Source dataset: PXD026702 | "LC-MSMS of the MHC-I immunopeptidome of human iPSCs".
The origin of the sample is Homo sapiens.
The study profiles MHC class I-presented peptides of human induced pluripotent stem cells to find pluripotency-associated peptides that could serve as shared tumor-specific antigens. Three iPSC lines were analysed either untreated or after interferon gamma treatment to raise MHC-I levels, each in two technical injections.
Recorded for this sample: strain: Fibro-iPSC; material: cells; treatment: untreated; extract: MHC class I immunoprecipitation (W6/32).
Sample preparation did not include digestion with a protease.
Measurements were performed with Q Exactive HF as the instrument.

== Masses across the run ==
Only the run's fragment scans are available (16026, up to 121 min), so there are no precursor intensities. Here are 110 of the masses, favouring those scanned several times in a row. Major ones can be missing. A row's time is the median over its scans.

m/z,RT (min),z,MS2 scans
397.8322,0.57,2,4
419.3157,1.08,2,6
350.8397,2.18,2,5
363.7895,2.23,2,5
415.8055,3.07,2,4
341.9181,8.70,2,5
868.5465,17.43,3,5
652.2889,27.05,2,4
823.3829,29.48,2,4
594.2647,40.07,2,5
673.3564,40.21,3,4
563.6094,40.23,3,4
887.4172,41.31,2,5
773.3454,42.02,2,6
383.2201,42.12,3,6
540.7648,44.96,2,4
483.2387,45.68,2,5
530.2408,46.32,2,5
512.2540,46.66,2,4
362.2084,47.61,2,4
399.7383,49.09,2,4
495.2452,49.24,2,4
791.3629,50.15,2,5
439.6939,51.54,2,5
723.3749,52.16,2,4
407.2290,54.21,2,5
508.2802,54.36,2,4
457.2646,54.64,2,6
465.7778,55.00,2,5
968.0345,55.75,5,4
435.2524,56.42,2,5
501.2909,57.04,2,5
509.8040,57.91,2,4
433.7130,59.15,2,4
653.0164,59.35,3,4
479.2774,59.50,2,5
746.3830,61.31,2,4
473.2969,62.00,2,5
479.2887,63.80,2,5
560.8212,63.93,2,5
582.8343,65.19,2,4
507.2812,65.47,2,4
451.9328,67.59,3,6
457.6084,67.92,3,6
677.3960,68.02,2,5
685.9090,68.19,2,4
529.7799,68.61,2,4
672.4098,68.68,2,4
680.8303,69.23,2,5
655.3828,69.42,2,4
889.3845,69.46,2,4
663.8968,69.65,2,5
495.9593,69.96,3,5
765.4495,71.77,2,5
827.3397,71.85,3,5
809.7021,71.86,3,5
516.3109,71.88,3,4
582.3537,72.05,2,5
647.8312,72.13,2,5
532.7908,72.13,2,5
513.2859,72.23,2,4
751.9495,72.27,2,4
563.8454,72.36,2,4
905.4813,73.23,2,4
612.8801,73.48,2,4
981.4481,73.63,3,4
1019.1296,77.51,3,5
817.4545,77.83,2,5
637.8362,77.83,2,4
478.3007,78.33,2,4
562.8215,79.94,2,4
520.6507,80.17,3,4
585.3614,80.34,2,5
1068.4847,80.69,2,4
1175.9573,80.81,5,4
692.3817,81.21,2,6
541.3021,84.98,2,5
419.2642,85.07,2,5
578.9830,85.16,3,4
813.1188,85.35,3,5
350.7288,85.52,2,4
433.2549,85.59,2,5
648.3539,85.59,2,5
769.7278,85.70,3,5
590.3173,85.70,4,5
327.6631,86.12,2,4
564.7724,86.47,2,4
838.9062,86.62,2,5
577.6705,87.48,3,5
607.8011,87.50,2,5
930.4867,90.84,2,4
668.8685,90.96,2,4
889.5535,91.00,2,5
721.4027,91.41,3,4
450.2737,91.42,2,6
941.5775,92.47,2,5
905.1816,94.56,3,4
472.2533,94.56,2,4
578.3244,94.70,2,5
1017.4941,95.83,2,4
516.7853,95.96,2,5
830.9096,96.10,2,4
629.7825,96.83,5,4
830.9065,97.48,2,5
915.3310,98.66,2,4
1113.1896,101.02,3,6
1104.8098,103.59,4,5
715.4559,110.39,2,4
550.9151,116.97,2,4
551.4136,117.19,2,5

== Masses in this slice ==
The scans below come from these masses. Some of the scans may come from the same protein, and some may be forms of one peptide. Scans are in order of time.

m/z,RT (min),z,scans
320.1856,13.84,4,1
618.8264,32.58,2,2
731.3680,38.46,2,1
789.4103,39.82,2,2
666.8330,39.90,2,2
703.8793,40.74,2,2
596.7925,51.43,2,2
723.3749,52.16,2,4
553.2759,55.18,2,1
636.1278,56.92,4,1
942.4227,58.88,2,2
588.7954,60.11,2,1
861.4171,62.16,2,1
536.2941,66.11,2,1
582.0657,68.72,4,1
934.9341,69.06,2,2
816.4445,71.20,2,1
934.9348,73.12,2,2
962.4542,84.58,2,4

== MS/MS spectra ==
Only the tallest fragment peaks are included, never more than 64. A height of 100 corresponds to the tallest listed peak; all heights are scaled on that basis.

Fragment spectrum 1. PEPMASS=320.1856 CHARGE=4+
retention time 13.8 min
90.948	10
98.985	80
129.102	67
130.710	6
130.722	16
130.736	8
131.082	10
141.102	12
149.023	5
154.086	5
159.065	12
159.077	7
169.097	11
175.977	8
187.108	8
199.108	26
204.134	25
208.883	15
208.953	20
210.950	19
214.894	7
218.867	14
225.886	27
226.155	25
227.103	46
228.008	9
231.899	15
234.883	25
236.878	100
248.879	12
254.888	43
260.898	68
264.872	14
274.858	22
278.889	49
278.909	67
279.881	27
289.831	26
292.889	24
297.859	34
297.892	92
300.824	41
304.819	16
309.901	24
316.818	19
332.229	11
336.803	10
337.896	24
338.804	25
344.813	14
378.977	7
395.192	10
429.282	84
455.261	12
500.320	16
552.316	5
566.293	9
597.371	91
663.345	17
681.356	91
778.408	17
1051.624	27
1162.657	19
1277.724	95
Matches:
1) PEPAKSAPAPKKG, very high, 99%
Protein: Histone H2B type 1-C/E/F/G/I (H2BC4, P62807) (or a close relative)
Peak annotations:
187.11: y2-NH3
199.11: a2
204.13: y2
227.10: b2
332.23: y3
395.19: b4
429.28: y4
455.26: PAKSA internal
500.32: y5
552.32: PAKSAP internal
597.37: y6
663.35: b7-H2O
681.36: b7
778.41: b8
1051.62: y11
1162.66: y12-H2O
1277.72: parent

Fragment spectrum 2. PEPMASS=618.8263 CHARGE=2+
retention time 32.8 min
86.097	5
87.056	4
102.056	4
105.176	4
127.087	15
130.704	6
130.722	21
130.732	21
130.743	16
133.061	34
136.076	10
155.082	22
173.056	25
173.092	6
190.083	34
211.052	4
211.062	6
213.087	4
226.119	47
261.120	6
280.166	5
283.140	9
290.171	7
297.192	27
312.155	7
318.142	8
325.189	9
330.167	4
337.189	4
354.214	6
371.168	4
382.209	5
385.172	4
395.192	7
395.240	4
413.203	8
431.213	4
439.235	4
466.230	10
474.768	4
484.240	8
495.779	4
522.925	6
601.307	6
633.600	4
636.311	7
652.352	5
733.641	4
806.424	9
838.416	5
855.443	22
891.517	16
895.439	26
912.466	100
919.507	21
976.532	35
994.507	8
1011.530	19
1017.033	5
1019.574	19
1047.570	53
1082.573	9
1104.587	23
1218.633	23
Matches:
1) GPAVGPRGNLGAGN, very high, 99%
Protein: Matrin-3 (MATR3, P43243)
Peak annotations:
86.10: imm L/I
87.06: imm N
127.09: a2
133.06: y1
155.08: b2
173.06: y2-NH3
190.08: y2
226.12: b3
261.12: y3
297.19: a4
318.14: y4
325.19: b4
354.21: a5
382.21: b5
806.42: b9
838.42: y9-NH3
855.44: y9
891.52: a10
895.44: y10-NH3
912.47: y10
919.51: b10
976.53: b11
994.51: y11-NH3
1011.53: y11
1019.57: a12
1047.57: b12
1082.57: y12
1104.59: b13

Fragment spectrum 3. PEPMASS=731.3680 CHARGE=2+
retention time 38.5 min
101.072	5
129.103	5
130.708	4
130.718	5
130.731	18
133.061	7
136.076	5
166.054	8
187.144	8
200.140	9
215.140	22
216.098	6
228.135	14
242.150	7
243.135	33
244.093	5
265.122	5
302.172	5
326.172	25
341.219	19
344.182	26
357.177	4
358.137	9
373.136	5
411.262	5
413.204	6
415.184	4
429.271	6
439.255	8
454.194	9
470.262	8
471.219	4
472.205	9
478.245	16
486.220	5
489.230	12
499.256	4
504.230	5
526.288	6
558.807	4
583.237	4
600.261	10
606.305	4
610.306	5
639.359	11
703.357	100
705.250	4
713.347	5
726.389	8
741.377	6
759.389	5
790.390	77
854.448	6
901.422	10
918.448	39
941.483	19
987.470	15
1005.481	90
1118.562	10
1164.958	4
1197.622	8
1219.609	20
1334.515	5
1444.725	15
Matches:
1) LETLSQSPQGRVM[+15.9949], high, 90%
Protein: Poly(rC)-binding protein 1 (PCBP1, Q15365)
Peak annotations:
101.07: imm Q
166.05: y1
215.14: a2
216.10: SQ internal
243.14: b2
265.12: y2
302.17: TLS internal
326.17: b3-H2O
344.18: b3
439.26: b4-H2O
478.25: y4
526.29: b5-H2O
606.31: y5
610.31: y11 2+
639.36: y6-CH4SO
703.36: y6
726.39: y7-CH4SO
741.38: b7-H2O
759.39: b7
790.39: y7
854.45: y8-CH4SO
901.42: y8-NH3
918.45: y8
941.48: y9-CH4SO
987.47: y9-H2O
1005.48: y9
1118.56: y10
1197.62: b11
1219.61: y11

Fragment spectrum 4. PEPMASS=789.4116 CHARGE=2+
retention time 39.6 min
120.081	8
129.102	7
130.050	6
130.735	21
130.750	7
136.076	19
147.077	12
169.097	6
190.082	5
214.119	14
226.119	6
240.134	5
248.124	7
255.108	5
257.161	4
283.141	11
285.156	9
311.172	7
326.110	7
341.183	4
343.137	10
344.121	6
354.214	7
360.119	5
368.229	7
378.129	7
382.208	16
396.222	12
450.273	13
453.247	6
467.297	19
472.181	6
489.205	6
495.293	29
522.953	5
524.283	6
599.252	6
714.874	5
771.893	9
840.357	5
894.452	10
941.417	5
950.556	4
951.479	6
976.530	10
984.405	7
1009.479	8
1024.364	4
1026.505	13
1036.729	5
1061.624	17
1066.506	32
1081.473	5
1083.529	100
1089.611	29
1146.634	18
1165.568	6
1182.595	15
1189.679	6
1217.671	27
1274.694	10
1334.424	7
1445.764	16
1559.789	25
Matches:
1) LGGPAVGPRGNLGAGNGN, very high, 99%
Protein: Matrin-3 (MATR3, P43243)
Peak annotations:
169.10: PA internal
190.08: y2
226.12: GPA internal
283.14: GGPA internal
285.16: GNL internal
343.14: y4-H2O
344.12: y4-NH3
368.23: a5
396.22: b5
467.30: a6
472.18: y6-NH3
489.21: y6
495.29: b6
714.87: b17-NH3 2+
976.53: b11
1009.48: y11-NH3
1026.51: y11
1061.62: a12
1066.51: y12-NH3
1083.53: y12
1089.61: b12
1146.63: b13
1165.57: y13-NH3
1182.60: y13
1189.68: a14
1217.67: b14
1274.69: b15
1445.76: b17

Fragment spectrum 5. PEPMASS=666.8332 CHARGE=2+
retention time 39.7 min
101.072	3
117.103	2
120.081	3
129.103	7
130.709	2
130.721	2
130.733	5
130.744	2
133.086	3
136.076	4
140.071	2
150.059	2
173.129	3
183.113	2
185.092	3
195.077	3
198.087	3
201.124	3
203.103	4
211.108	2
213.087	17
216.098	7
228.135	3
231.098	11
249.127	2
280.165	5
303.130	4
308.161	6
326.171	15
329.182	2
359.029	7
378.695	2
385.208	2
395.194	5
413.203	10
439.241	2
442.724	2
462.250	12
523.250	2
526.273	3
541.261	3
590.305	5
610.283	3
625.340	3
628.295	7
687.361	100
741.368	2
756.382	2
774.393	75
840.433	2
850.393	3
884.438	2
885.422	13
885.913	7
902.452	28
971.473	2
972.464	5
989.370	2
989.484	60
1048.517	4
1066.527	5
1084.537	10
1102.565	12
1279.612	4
Matches:
1) ETLSQSPQGRVM, very high, 99%
Protein: Poly(rC)-binding protein 1 (PCBP1, Q15365)
Peak annotations:
101.07: imm Q
150.06: y1
173.13: LS-CO internal
183.11: LS-H2O internal
185.09: SP internal
198.09: SQ-H2O internal
201.12: LS internal
203.10: a2
213.09: b2-H2O
216.10: SQ internal
231.10: b2
249.13: y2
303.13: SQS internal
326.17: b3-H2O
329.18: LSQ internal
378.70: y7-H2O 2+
413.20: b4-H2O
439.24: PQGR internal
442.72: y8-H2O 2+
462.25: y4
541.26: b5-H2O
590.31: y5
628.30: b6-H2O
687.36: y6
756.38: y7-H2O
774.39: y7
884.44: y8-H2O
885.42: y8-NH3
902.45: y8
971.47: y9-H2O
972.46: y9-NH3
989.48: y9
1066.53: b10-H2O
1084.54: b10
1102.57: y10

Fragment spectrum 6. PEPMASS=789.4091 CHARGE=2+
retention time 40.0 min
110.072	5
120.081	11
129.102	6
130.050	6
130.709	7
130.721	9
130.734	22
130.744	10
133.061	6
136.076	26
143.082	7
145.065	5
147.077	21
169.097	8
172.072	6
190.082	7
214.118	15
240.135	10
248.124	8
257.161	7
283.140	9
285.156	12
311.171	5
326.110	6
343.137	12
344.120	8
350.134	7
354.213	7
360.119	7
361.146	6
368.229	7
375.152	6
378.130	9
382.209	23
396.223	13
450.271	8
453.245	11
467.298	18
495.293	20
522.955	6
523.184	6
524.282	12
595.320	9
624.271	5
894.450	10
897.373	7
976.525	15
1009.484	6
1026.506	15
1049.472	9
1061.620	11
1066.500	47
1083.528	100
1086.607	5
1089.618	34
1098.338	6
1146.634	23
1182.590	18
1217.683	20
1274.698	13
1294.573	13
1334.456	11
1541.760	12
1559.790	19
The same precursor as scan 4 and at about the same time. The peaks in common include scan 4's b12, b13, b14, b15, y2, y11, y12 and y13.
Matches:
1) LGGPAVGPRGNLGAGNGN, very high, 99%
Protein: Matrin-3 (MATR3, P43243)
Peak annotations:
133.06: y1
169.10: PA internal
172.07: y2-H2O
190.08: y2
283.14: GGPA internal
285.16: GNL internal
343.14: y4-H2O
344.12: y4-NH3
361.15: y4
368.23: a5
396.22: b5
467.30: a6
495.29: b6
976.53: b11
1009.48: y11-NH3
1026.51: y11
1061.62: a12
1066.50: y12-NH3
1083.53: y12
1089.62: b12
1146.63: b13
1182.59: y13
1217.68: b14
1274.70: b15

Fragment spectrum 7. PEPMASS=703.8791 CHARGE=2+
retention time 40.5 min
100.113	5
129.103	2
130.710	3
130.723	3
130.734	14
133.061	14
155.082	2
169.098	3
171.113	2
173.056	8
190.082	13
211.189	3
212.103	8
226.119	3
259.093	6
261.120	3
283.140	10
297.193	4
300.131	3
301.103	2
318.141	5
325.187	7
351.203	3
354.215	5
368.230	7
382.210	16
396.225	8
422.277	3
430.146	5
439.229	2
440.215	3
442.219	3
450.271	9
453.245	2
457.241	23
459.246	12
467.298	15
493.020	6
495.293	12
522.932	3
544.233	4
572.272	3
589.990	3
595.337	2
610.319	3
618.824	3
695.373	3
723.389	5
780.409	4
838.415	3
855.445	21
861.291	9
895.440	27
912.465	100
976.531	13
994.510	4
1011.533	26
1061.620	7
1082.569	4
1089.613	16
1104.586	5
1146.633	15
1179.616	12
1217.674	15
Relative to scan 2, this peptide measures about 170.11 Da heavier. Recurring here: scan 2's y1, y2, y3, y4, y9, y10, y11 and y12. Shifted by that mass: that scan's b2 to 325.19 (b4 here), b3 to 396.23 (b5 here), b4 to 495.29 (b6 here), b9 to 976.53 (b11 here), b10 to 1089.61 (b12 here).
Matches:
1) LGGPAVGPRGNLGAGN, very high, 99%
Protein: Matrin-3 (MATR3, P43243)
Peak annotations:
133.06: y1
155.08: GP internal
169.10: PA internal
171.11: b2
173.06: y2-NH3
190.08: y2
212.10: GGP internal
226.12: GPA internal
261.12: y3
283.14: GGPA internal
297.19: a4
300.13: y4-H2O
318.14: y4
325.19: b4
368.23: a5
396.23: b5
467.30: a6
495.29: b6
610.32: y14-NH3 2+
618.82: y14 2+
838.42: y9-NH3
855.45: y9
895.44: y10-NH3
912.47: y10
976.53: b11
994.51: y11-NH3
1011.53: y11
1061.62: a12
1082.57: y12
1089.61: b12
1146.63: b13
1179.62: y13
1217.67: b14

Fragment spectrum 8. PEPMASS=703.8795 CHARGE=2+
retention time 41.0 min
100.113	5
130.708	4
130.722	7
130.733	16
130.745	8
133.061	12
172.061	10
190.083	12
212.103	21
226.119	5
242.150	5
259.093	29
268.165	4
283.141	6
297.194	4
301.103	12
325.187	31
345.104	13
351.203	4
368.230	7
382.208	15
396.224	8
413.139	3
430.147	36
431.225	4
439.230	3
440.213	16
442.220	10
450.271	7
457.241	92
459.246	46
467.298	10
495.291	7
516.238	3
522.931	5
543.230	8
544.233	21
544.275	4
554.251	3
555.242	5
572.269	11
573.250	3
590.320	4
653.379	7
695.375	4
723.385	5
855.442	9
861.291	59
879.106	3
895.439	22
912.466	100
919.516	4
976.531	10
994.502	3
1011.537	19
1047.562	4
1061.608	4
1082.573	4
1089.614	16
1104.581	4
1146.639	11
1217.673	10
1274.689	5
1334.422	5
The same precursor as scan 7 and at about the same time. The peaks in common include that scan's b13, b14, y1, y2, y9, y10, y11 and y12.
Matches:
1) LGGPAVGPRGNLGAGN, very high, 99%
Protein: Matrin-3 (MATR3, P43243)
Peak annotations:
133.06: y1
190.08: y2
212.10: GGP internal
226.12: GPA internal
242.15: LGA internal
268.17: PAV internal
283.14: GGPA internal
297.19: a4
325.19: b4
368.23: a5
396.22: b5
431.23: y5
467.30: a6
495.29: b6
590.32: y13 2+
695.38: parent-NH3 2+
855.44: y9
895.44: y10-NH3
912.47: y10
976.53: b11
994.50: y11-NH3
1011.54: y11
1082.57: y12
1089.61: b12
1146.64: b13
1217.67: b14
1274.69: b15

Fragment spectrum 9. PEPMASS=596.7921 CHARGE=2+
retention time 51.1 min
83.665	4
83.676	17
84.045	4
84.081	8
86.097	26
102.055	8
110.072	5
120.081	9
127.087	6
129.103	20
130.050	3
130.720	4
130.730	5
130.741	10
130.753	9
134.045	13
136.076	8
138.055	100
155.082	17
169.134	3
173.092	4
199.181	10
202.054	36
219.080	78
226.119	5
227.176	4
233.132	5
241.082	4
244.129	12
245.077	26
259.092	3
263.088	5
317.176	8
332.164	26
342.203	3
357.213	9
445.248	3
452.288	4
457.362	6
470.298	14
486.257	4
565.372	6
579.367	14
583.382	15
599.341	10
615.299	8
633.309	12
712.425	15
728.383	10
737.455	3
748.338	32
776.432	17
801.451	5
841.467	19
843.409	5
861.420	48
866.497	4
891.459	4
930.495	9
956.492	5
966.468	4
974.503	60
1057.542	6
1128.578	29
Matches:
1) AM[+15.9949]IIDKLEED, very high, 99%
Protein: Poly(rC)-binding protein 1 (PCBP1, Q15365) (or a close relative)
Peak annotations:
84.05: imm E-H2O
84.08: imm K-NH3
86.10: imm L/I
102.06: imm E
134.05: y1
155.08: b2-CH4SO
199.18: II-CO internal
219.08: b2
227.18: II internal
241.08: EE-H2O internal
244.13: DK internal
245.08: y2-H2O
259.09: EE internal
263.09: y2
332.16: b3
342.20: IID internal
357.21: IDK internal
445.25: b4
470.30: IIDK internal
486.26: DKLE internal
615.30: y5-H2O
633.31: y5
737.46: b7-CH4SO
748.34: y6
801.45: b7
843.41: y7-H2O
861.42: y7
866.50: b8-CH4SO
930.50: b8
956.49: y8-H2O
974.50: y8
1057.54: y9-CH4SO

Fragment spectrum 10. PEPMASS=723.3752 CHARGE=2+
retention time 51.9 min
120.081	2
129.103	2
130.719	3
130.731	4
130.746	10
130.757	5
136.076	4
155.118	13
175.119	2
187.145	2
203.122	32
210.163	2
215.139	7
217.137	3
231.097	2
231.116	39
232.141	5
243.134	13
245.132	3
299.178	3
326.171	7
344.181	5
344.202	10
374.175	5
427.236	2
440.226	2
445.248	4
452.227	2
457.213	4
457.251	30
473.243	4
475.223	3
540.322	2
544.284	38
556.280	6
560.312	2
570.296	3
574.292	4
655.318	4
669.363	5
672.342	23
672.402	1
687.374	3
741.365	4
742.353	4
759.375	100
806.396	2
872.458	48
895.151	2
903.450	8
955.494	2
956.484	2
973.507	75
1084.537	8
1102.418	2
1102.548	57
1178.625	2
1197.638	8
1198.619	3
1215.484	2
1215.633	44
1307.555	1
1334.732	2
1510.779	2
Matches:
1) VMLETLSQSPQGR, very high, 99%
Protein: Poly(rC)-binding protein 1 (PCBP1, Q15365)
Peak annotations:
175.12: y1
187.15: TL-CO internal
203.12: a2
215.14: TL internal
217.14: ML-CO internal
231.10: ET internal
231.12: b2
232.14: y2
243.13: LE internal
245.13: ML internal
326.17: LET-H2O internal
344.18: LET internal
344.20: b3
374.18: MLE internal
440.23: y4-NH3
445.25: a4
457.25: y4
473.24: b4
475.22: MLET internal
544.28: y5
556.28: b5-H2O
574.29: b5
655.32: y6-NH3
669.36: b6-H2O
672.34: y6
687.37: b6
741.37: y7-H2O
742.35: y7-NH3
759.38: y7
872.46: y8
955.49: y9-H2O
956.48: y9-NH3
973.51: y9
1084.54: y10-H2O
1102.55: y10
1215.63: y11

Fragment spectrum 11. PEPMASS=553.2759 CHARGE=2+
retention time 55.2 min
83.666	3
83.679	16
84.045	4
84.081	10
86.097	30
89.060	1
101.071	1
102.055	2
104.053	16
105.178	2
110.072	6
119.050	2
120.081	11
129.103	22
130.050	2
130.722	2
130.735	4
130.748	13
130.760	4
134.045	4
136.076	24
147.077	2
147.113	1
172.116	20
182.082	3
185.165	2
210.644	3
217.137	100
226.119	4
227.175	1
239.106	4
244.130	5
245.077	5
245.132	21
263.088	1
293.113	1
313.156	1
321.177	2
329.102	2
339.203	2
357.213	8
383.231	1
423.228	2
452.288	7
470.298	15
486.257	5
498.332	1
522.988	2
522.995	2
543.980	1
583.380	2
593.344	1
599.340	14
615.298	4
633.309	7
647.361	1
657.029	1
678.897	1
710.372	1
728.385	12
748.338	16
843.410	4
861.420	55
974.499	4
Relative to scan 9, this peptide measures about 87.03 Da lighter. Recurring here: scan 9's y1, y2, y5, y6, y7 and y8. Shifted by that mass: scan 9's b3 to 245.13 (b2 here).
Matches:
1) MIIDKLEED, very high, 98%
Protein: Poly(rC)-binding protein 1 (PCBP1, Q15365) (or a close relative)
Peak annotations:
84.05: imm E-H2O
84.08: imm K-NH3
86.10: imm L/I
102.06: imm E
104.05: imm M
134.05: y1
217.14: a2
227.18: II internal
244.13: DK internal
245.08: y2-H2O
245.13: b2
263.09: y2
357.21: IDK internal
470.30: IIDK internal
486.26: DKLE internal
615.30: y5-H2O
633.31: y5
748.34: y6
843.41: y7-H2O
861.42: y7
974.50: y8

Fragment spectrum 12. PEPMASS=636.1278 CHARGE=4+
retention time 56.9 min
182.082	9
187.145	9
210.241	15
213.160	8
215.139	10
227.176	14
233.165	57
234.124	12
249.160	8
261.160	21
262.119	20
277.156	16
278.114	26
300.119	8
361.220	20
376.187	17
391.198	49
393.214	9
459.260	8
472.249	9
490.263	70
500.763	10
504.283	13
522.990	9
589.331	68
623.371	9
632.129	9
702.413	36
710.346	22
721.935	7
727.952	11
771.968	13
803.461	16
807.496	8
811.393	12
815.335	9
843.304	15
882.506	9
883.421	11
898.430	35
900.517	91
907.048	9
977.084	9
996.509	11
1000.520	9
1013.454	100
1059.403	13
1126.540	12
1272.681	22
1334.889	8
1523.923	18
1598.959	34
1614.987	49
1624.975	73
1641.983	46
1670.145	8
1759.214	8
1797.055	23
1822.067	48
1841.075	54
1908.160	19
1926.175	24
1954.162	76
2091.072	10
Matches:
1) LIVRYTRKVPQVSTPTLVEVSR, high, 90%
Protein: Albumin (ALB, P02769, Bos taurus), a common contaminant
Peak annotations:
227.18: b2
233.17: b4-NH3 2+
361.22: y3
472.25: y4-H2O
490.26: y4
589.33: y5
702.41: y6
803.46: y7
882.51: y8-H2O
900.52: y8
977.08: b17 2+
1641.98: b14
1822.07: b16-H2O

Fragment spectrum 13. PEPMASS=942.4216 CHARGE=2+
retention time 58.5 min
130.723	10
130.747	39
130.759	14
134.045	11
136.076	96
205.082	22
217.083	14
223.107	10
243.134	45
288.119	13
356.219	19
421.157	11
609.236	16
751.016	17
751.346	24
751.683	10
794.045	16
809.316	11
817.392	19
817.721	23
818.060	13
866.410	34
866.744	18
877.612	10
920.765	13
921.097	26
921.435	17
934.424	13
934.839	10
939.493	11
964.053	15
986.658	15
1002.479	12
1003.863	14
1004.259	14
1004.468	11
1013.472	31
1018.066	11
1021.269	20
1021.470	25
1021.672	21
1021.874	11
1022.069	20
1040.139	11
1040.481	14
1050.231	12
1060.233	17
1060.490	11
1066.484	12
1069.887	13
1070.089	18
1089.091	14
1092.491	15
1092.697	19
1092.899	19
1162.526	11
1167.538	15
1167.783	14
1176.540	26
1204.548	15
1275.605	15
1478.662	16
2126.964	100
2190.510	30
Matches:
1) LELPSTENEYVSTSEAD, very high, 99%
Protein: WW domain-binding protein 4 (WBP4, O75554)
Peak annotations:
134.05: y1
136.08: imm Y
205.08: y2
243.13: b2
288.12: SEA internal
356.22: b3
421.16: y4
609.24: y6
1013.47: b9
1176.54: b10
1275.61: b11

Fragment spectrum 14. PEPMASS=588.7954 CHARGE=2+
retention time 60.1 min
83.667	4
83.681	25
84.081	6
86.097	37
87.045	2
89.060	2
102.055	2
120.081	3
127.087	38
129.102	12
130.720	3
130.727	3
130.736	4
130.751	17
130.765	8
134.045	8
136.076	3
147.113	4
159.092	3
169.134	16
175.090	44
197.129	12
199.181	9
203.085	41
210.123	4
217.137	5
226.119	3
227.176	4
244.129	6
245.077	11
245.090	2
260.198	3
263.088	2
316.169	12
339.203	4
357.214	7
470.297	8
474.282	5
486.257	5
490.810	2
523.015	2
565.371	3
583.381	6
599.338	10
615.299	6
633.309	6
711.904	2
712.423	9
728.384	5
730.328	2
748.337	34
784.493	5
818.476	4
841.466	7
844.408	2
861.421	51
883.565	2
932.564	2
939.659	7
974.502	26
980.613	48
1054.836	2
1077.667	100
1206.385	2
Against scan 9, this peptide measures about 15.99 Da lighter. The peaks in common include that scan's y1, y2, y5, y6, y7 and y8. Shifted by that mass: that scan's b2 to 203.09, b3 to 316.17.
Matches:
1) AMIIDKLEED, very high, 99%
Protein: Poly(rC)-binding protein 1 (PCBP1, Q15365) (or a close relative)
Peak annotations:
84.08: imm K-NH3
86.10: imm L/I
102.06: imm E
134.05: y1
175.09: a2
203.09: b2
245.08: y2-H2O
263.09: y2
316.17: b3
357.21: IDK internal
470.30: IIDK internal
486.26: DKLE internal
615.30: y5-H2O
633.31: y5
730.33: y6-H2O
748.34: y6
861.42: y7
974.50: y8

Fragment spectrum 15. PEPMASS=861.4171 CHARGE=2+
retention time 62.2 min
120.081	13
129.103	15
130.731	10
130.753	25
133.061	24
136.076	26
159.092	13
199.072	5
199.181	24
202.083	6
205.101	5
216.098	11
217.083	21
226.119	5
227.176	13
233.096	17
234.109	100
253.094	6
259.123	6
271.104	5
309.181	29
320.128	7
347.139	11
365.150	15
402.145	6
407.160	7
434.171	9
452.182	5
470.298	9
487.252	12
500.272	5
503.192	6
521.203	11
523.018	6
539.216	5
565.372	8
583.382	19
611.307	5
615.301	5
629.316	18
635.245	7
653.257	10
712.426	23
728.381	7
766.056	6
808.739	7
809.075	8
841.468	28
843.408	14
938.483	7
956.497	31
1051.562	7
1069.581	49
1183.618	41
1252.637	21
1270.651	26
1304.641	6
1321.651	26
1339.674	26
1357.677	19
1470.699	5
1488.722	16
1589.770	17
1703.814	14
Matches:
1) IIDKLEEDINSSMTN, very high, 99%
Protein: Poly(rC)-binding protein 1 (PCBP1, Q15365)
Peak annotations:
133.06: y1
199.18: a2
202.08: NS internal
205.10: MT-CO internal
216.10: y2-H2O
217.08: y2-NH3
227.18: b2
233.10: MT internal
234.11: y2
320.13: SMT internal
347.14: y3-H2O
365.15: y3
407.16: SSMT internal
434.17: y4-H2O
452.18: y4
470.30: b4
500.27: KLEE internal
521.20: y5-H2O
539.22: y5
565.37: b5-H2O
583.38: b5
635.25: y6-H2O
653.26: y6
712.43: b6
841.47: b7
938.48: b8-H2O
956.50: b8
1051.56: b9-H2O
1069.58: b9
1183.62: b10
1252.64: b11-H2O
1270.65: b11
1339.67: b12-H2O
1357.68: b12
1488.72: b13
1589.77: b14

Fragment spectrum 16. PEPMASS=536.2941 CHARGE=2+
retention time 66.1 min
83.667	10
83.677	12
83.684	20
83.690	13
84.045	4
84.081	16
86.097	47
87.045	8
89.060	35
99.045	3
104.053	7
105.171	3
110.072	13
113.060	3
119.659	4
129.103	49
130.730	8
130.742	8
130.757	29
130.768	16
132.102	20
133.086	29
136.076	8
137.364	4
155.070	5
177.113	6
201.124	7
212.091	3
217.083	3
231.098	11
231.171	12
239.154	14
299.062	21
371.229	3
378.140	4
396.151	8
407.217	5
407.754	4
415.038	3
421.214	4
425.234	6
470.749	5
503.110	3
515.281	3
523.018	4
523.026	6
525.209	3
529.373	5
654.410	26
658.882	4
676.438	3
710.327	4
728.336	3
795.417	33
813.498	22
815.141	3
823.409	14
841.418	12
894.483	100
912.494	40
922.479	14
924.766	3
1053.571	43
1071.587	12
Matches:
1) EEHFKGLVL, very high, 99%
Protein: Albumin (ALB, P02769, Bos taurus), a common contaminant
Peak annotations:
84.05: imm E-H2O
84.08: imm K-NH3
86.10: imm L/I
110.07: imm H
132.10: y1
231.10: a2
231.17: y2
378.14: b3-H2O
396.15: b3
421.21: b7 2+
470.75: b8 2+
525.21: b4-H2O
529.37: y5
676.44: y6
710.33: b6-H2O
728.34: b6
813.50: y7
823.41: b7-H2O
841.42: b7
922.48: b8-H2O
1071.59: parent

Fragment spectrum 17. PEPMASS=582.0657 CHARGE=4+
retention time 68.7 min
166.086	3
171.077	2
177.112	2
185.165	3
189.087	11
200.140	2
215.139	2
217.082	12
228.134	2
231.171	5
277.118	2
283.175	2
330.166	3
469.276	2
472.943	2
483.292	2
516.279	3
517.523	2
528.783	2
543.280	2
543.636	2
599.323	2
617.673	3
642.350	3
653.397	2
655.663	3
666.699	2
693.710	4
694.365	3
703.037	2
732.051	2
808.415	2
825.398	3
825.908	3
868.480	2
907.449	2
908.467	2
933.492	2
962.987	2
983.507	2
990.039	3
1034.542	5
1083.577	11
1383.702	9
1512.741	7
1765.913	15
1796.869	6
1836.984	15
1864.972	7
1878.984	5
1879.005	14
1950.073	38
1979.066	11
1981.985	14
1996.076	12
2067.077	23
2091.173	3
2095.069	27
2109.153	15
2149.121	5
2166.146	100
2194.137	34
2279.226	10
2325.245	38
Against scan 16, the neutral mass is about 1253.66 Da heavier. The peaks in common include scan 16's y2. Moved by the same mass: scan 16's b6 to 1981.99 (b17 here), b7 to 2095.07 (b18 here).
Matches:
1) SEIAHRFKDLGEEHFKGLVL, very high, 99%
Protein: Albumin (ALB, P02769, Bos taurus), a common contaminant
Peak annotations:
189.09: a2
217.08: b2
231.17: y2
330.17: b3
599.32: b10 2+
642.35: y16 3+
694.37: b6
732.05: b19 3+
825.40: b14 2+
962.99: b16 2+
1383.70: b12
1512.74: b13
1796.87: b15
1981.99: b17
1996.08: y17
2067.08: a18
2095.07: b18
2109.15: y18
2166.15: a19
2194.14: b19
2325.25: parent

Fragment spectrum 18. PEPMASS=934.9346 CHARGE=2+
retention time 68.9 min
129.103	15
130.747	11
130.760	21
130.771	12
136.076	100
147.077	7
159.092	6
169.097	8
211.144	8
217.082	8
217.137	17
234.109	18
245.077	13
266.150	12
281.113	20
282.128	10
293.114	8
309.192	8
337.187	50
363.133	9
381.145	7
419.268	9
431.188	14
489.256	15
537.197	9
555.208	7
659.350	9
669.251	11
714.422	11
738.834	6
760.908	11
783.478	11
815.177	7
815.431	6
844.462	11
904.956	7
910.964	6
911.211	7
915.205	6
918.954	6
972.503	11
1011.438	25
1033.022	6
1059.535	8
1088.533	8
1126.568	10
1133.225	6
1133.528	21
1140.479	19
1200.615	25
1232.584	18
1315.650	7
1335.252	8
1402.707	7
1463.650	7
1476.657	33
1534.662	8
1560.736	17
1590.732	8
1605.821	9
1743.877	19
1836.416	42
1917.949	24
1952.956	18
Matches:
1) MIIDKLEEDINSSM[+15.9949]TN, high, 90%
Protein: Poly(rC)-binding protein 1 (PCBP1, Q15365)
Peak annotations:
217.08: y2-NH3
217.14: a2
234.11: y2
363.13: y3-H2O
381.15: y3
537.20: y5-H2O
555.21: y5
669.25: y6
714.42: b6
972.50: b8
1200.62: b10
1560.74: y14-CH4SO

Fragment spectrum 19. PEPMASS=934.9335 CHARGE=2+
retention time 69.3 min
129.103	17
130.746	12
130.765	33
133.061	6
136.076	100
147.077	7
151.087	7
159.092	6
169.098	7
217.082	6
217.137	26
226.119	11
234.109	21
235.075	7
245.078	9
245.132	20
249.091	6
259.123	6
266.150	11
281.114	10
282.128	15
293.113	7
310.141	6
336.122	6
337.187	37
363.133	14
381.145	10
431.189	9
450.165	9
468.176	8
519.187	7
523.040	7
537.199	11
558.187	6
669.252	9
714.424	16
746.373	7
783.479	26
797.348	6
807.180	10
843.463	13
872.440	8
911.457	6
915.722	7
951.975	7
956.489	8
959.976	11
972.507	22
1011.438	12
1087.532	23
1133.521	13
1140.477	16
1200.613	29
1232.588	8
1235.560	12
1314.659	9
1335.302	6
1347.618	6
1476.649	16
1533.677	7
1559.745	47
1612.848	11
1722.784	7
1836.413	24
Same precursor as scan 18 and at about the same time. Shared peaks include scan 18's b6, b8, b10, y2, y3 and y6.
Matches:
1) MIIDKLEEDINSSM[+15.9949]TN, very high, 99%
Protein: Poly(rC)-binding protein 1 (PCBP1, Q15365)
Peak annotations:
133.06: y1
217.08: y2-NH3
217.14: a2
234.11: y2
245.13: b2
336.12: SM[+15.9949]T internal
363.13: y3-H2O
381.15: y3
450.17: y4-H2O
468.18: y4
537.20: y5-H2O
669.25: y6
714.42: b6
843.46: b7
972.51: b8
1087.53: b9
1200.61: b10
1314.66: b11

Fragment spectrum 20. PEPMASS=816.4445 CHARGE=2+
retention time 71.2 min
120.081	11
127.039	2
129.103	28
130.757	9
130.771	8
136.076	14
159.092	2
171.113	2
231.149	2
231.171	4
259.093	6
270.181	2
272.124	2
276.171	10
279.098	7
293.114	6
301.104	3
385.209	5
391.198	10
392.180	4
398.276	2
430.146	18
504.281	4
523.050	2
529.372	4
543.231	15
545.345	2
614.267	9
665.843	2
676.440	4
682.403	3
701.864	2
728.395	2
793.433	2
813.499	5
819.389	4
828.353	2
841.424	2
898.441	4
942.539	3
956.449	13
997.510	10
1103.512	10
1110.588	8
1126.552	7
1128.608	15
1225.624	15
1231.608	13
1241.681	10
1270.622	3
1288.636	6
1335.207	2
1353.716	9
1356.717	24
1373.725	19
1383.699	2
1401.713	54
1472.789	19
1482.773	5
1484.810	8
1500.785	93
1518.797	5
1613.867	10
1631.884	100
Relative to scan 16, the neutral mass is about 560.30 Da heavier. Recurring here: scan 16's y2, y5, y6 and y7. Shifted by that mass: that scan's b3 to 956.45 (b8 here), b6 to 1288.64 (b11 here), b7 to 1401.71 (b12 here).
Matches:
1) FKDLGEEHFKGLVL, very high, 99%
Protein: Albumin (ALB, P02769, Bos taurus), a common contaminant
Peak annotations:
120.08: imm F
171.11: LG internal
231.17: y2
259.09: EE internal
270.18: GLV internal
276.17: b2
391.20: b3
398.28: KGLV internal
504.28: b4
529.37: y5
676.44: y6
813.50: y7
819.39: b7
942.54: y8
956.45: b8
1103.51: b9
1110.59: y10-H2O
1128.61: y10
1231.61: b10
1241.68: y11
1270.62: b11-H2O
1288.64: b11
1356.72: y12
1373.73: a12
1383.70: b12-H2O
1401.71: b12
1472.79: a13
1482.77: b13-H2O
1484.81: y13
1500.79: b13
1631.88: parent

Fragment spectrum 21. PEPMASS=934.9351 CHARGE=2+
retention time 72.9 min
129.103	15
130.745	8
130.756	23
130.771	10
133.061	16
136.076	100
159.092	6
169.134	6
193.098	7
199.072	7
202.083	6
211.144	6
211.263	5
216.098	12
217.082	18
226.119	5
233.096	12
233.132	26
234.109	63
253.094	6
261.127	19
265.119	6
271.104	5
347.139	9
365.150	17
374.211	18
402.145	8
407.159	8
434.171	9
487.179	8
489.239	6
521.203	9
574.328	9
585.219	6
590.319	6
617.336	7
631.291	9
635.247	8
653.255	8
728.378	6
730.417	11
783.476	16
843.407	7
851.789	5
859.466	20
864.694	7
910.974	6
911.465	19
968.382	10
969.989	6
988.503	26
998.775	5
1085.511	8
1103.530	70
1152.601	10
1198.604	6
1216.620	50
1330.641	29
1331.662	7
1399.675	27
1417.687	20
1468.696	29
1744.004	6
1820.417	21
Against scan 15, this peptide measures about 147.04 Da heavier. Recurring here: that scan's y1, y2, y3 and y6. Moved by the same mass: that scan's b2 to 374.21 (b3 here), b4 to 617.34 (b5 here), b5 to 730.42 (b6 here), b6 to 859.47 (b7 here), b7 to 988.50 (b8 here).
Matches:
1) M[+15.9949]IIDKLEEDINSSMTN, very high, 99%
Protein: Poly(rC)-binding protein 1 (PCBP1, Q15365)
Peak annotations:
133.06: y1
202.08: NS internal
216.10: y2-H2O
217.08: y2-NH3
233.10: MT internal
233.13: a2
234.11: y2
261.13: b2
347.14: y3-H2O
365.15: y3
374.21: b3
407.16: SSMT internal
434.17: y4-H2O
489.24: b4
521.20: y5-H2O
617.34: b5
635.25: y6-H2O
653.26: y6
730.42: b6
859.47: b7
988.50: b8
1085.51: b9-H2O
1103.53: b9
1198.60: b10-H2O
1216.62: b10
1399.68: b12-H2O
1417.69: b12

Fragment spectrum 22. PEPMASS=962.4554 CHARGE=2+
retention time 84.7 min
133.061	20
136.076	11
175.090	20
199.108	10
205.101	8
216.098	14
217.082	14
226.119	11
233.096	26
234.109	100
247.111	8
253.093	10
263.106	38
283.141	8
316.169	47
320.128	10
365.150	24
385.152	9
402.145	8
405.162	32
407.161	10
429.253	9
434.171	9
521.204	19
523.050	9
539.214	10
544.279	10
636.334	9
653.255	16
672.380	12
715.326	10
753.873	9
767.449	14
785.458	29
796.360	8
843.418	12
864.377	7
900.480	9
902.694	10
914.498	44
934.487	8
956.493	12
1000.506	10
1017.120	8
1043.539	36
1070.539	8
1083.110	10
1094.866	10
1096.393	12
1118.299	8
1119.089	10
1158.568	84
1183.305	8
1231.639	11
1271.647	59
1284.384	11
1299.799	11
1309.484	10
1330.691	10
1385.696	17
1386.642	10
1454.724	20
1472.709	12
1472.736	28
Compared with scan 15, this peptide measures about 202.08 Da heavier. The peaks in common include scan 15's y1, y2, y3, y5 and y6. Shifted by that mass: scan 15's b2 to 429.25 (b4 here), b4 to 672.38 (b6 here), b5 to 785.46 (b7 here), b6 to 914.50 (b8 here), b7 to 1043.54 (b9 here).
Matches:
1) AMIIDKLEEDINSSMTN, very high, 99%
Protein: Poly(rC)-binding protein 1 (PCBP1, Q15365)
Peak annotations:
133.06: y1
175.09: a2
205.10: MT-CO internal
216.10: y2-H2O
217.08: y2-NH3
233.10: MT internal
234.11: y2
316.17: b3
320.13: SMT internal
365.15: y3
407.16: SSMT internal
429.25: b4
434.17: y4-H2O
521.20: y5-H2O
539.21: y5
544.28: b5
636.33: b11 2+
653.26: y6
672.38: b6
767.45: b7-H2O
785.46: b7
796.36: y14-NH3 2+
914.50: b8
1043.54: b9
1158.57: b10
1271.65: b11
1385.70: b12
1454.72: b13-H2O
1472.74: b13

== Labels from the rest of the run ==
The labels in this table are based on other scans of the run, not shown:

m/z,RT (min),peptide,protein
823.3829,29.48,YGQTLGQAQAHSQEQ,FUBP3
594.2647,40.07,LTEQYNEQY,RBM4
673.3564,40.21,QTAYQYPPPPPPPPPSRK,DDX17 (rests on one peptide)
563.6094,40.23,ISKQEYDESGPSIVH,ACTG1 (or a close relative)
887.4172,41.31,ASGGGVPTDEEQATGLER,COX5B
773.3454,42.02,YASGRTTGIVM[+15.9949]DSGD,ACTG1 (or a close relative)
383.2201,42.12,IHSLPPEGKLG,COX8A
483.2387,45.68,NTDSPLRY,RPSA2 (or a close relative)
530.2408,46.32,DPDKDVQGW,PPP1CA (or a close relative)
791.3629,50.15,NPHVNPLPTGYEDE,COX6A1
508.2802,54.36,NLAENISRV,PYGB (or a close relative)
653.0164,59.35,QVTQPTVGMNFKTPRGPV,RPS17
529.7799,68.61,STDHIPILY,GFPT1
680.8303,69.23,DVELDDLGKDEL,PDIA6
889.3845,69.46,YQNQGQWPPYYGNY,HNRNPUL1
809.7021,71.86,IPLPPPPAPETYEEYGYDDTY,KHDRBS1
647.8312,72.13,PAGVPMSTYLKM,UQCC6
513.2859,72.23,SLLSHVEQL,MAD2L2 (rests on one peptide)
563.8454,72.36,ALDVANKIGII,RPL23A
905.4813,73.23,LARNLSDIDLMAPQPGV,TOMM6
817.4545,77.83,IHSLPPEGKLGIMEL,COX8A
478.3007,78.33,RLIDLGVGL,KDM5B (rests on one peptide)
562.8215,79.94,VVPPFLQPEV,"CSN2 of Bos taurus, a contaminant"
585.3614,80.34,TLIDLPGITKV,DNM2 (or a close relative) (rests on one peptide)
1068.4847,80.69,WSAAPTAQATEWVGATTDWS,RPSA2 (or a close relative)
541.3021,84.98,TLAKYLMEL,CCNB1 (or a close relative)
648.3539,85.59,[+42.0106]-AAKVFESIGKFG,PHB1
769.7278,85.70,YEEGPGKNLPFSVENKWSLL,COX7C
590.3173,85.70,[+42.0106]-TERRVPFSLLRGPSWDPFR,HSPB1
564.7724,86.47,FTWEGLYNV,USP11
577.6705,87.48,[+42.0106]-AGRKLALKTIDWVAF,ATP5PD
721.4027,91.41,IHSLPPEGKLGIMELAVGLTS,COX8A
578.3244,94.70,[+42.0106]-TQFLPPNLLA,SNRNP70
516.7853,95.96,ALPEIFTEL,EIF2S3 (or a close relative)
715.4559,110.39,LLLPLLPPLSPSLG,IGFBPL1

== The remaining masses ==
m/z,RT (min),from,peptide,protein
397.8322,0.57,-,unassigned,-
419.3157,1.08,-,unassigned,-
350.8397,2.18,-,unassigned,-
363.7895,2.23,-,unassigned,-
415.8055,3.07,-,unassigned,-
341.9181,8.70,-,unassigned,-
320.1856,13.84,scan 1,PEPAKSAPAPKKG,H2BC4 (or a close relative)
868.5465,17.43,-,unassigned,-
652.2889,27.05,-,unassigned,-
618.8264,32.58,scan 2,GPAVGPRGNLGAGN,MATR3
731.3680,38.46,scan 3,LETLSQSPQGRVM[+15.9949],PCBP1
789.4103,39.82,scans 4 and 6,LGGPAVGPRGNLGAGNGN,MATR3
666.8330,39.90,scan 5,ETLSQSPQGRVM,PCBP1
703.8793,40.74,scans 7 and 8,LGGPAVGPRGNLGAGN,MATR3
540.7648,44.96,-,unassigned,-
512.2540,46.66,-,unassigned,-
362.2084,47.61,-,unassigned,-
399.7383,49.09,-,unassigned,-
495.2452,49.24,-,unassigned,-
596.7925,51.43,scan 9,AM[+15.9949]IIDKLEED,PCBP1 (or a close relative)
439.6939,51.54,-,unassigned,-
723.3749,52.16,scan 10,VMLETLSQSPQGR,PCBP1
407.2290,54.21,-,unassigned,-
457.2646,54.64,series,"likely a PEG-type polymer or detergent, one of a series 44.026 Da apart in neutral mass",-
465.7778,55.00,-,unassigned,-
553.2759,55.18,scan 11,MIIDKLEED,PCBP1 (or a close relative)
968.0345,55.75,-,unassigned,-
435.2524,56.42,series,"likely a PEG-type polymer or detergent, one of a series 44.026 Da apart in neutral mass",-
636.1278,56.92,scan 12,LIVRYTRKVPQVSTPTLVEVSR,"ALB of Bos taurus, a contaminant"
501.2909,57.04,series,"likely a PEG-type polymer or detergent, one of a series 44.026 Da apart in neutral mass",-
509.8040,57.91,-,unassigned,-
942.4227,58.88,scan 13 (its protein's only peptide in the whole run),LELPSTENEYVSTSEAD,WBP4 (rests on one peptide)
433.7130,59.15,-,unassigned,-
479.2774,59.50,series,"likely a PEG-type polymer or detergent, one of a series 44.026 Da apart in neutral mass",-
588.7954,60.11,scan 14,AMIIDKLEED,PCBP1 (or a close relative)
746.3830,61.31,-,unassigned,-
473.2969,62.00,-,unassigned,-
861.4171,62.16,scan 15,IIDKLEEDINSSMTN,PCBP1
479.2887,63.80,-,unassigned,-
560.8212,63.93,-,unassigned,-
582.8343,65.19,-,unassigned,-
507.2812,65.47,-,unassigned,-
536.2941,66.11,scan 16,EEHFKGLVL,"ALB of Bos taurus, a contaminant"
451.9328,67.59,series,"likely a PEG-type polymer or detergent, one of a series 44.026 Da apart in neutral mass",-
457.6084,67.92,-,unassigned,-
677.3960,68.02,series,"likely a PEG-type polymer or detergent, one of a series 44.026 Da apart in neutral mass",-
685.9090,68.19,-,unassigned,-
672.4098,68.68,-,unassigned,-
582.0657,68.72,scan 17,SEIAHRFKDLGEEHFKGLVL,"ALB of Bos taurus, a contaminant"
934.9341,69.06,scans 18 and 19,MIIDKLEEDINSSM[+15.9949]TN,PCBP1
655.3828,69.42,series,"likely a PEG-type polymer or detergent, one of a series 44.026 Da apart in neutral mass",-
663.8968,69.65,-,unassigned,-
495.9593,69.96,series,"likely a PEG-type polymer or detergent, one of a series 44.026 Da apart in neutral mass",-
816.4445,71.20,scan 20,FKDLGEEHFKGLVL,"ALB of Bos taurus, a contaminant"
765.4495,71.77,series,"likely a PEG-type polymer or detergent, one of a series 44.026 Da apart in neutral mass",-
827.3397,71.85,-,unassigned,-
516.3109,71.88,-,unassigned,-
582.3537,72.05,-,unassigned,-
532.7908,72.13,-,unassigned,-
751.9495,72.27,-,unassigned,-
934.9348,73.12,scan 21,M[+15.9949]IIDKLEEDINSSMTN,PCBP1
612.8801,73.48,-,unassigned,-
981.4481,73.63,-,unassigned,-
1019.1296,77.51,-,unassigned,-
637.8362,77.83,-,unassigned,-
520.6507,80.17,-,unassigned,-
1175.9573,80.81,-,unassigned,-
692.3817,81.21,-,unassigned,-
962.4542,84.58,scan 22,AMIIDKLEEDINSSMTN,PCBP1
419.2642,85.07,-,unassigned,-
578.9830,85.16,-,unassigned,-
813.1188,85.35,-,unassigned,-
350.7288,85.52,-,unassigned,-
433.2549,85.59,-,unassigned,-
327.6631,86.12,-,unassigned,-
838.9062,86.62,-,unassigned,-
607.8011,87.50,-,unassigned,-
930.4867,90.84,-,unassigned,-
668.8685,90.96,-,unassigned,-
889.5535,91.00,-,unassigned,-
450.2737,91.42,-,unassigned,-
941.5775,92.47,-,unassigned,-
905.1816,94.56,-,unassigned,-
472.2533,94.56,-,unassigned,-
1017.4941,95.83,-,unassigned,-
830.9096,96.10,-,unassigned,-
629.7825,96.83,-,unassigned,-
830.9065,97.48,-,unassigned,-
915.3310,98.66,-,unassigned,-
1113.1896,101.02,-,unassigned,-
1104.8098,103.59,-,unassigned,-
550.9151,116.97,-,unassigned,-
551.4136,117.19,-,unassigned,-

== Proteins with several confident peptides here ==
- Scans 2, 4, 6, 7 and 8: 3 peptides of Matrin-3 (MATR3, P43243). These scans cover residues 365-382 of its 847 residues.
- Scans 3, 5, 9, 10, 11, 14, 15, 18, 19, 21 and 22: 8 peptides of Poly(rC)-binding protein 1 (PCBP1, Q15365). These scans cover residues 73-89 and 165-179 of its 356 residues. 2 of the peptides could also come from a close relative.
- Scans 12, 16, 17 and 20: 4 peptides of Albumin (ALB, P02769, Bos taurus), a common contaminant. These scans cover residues 29-48 and 430-451 of its 607 residues.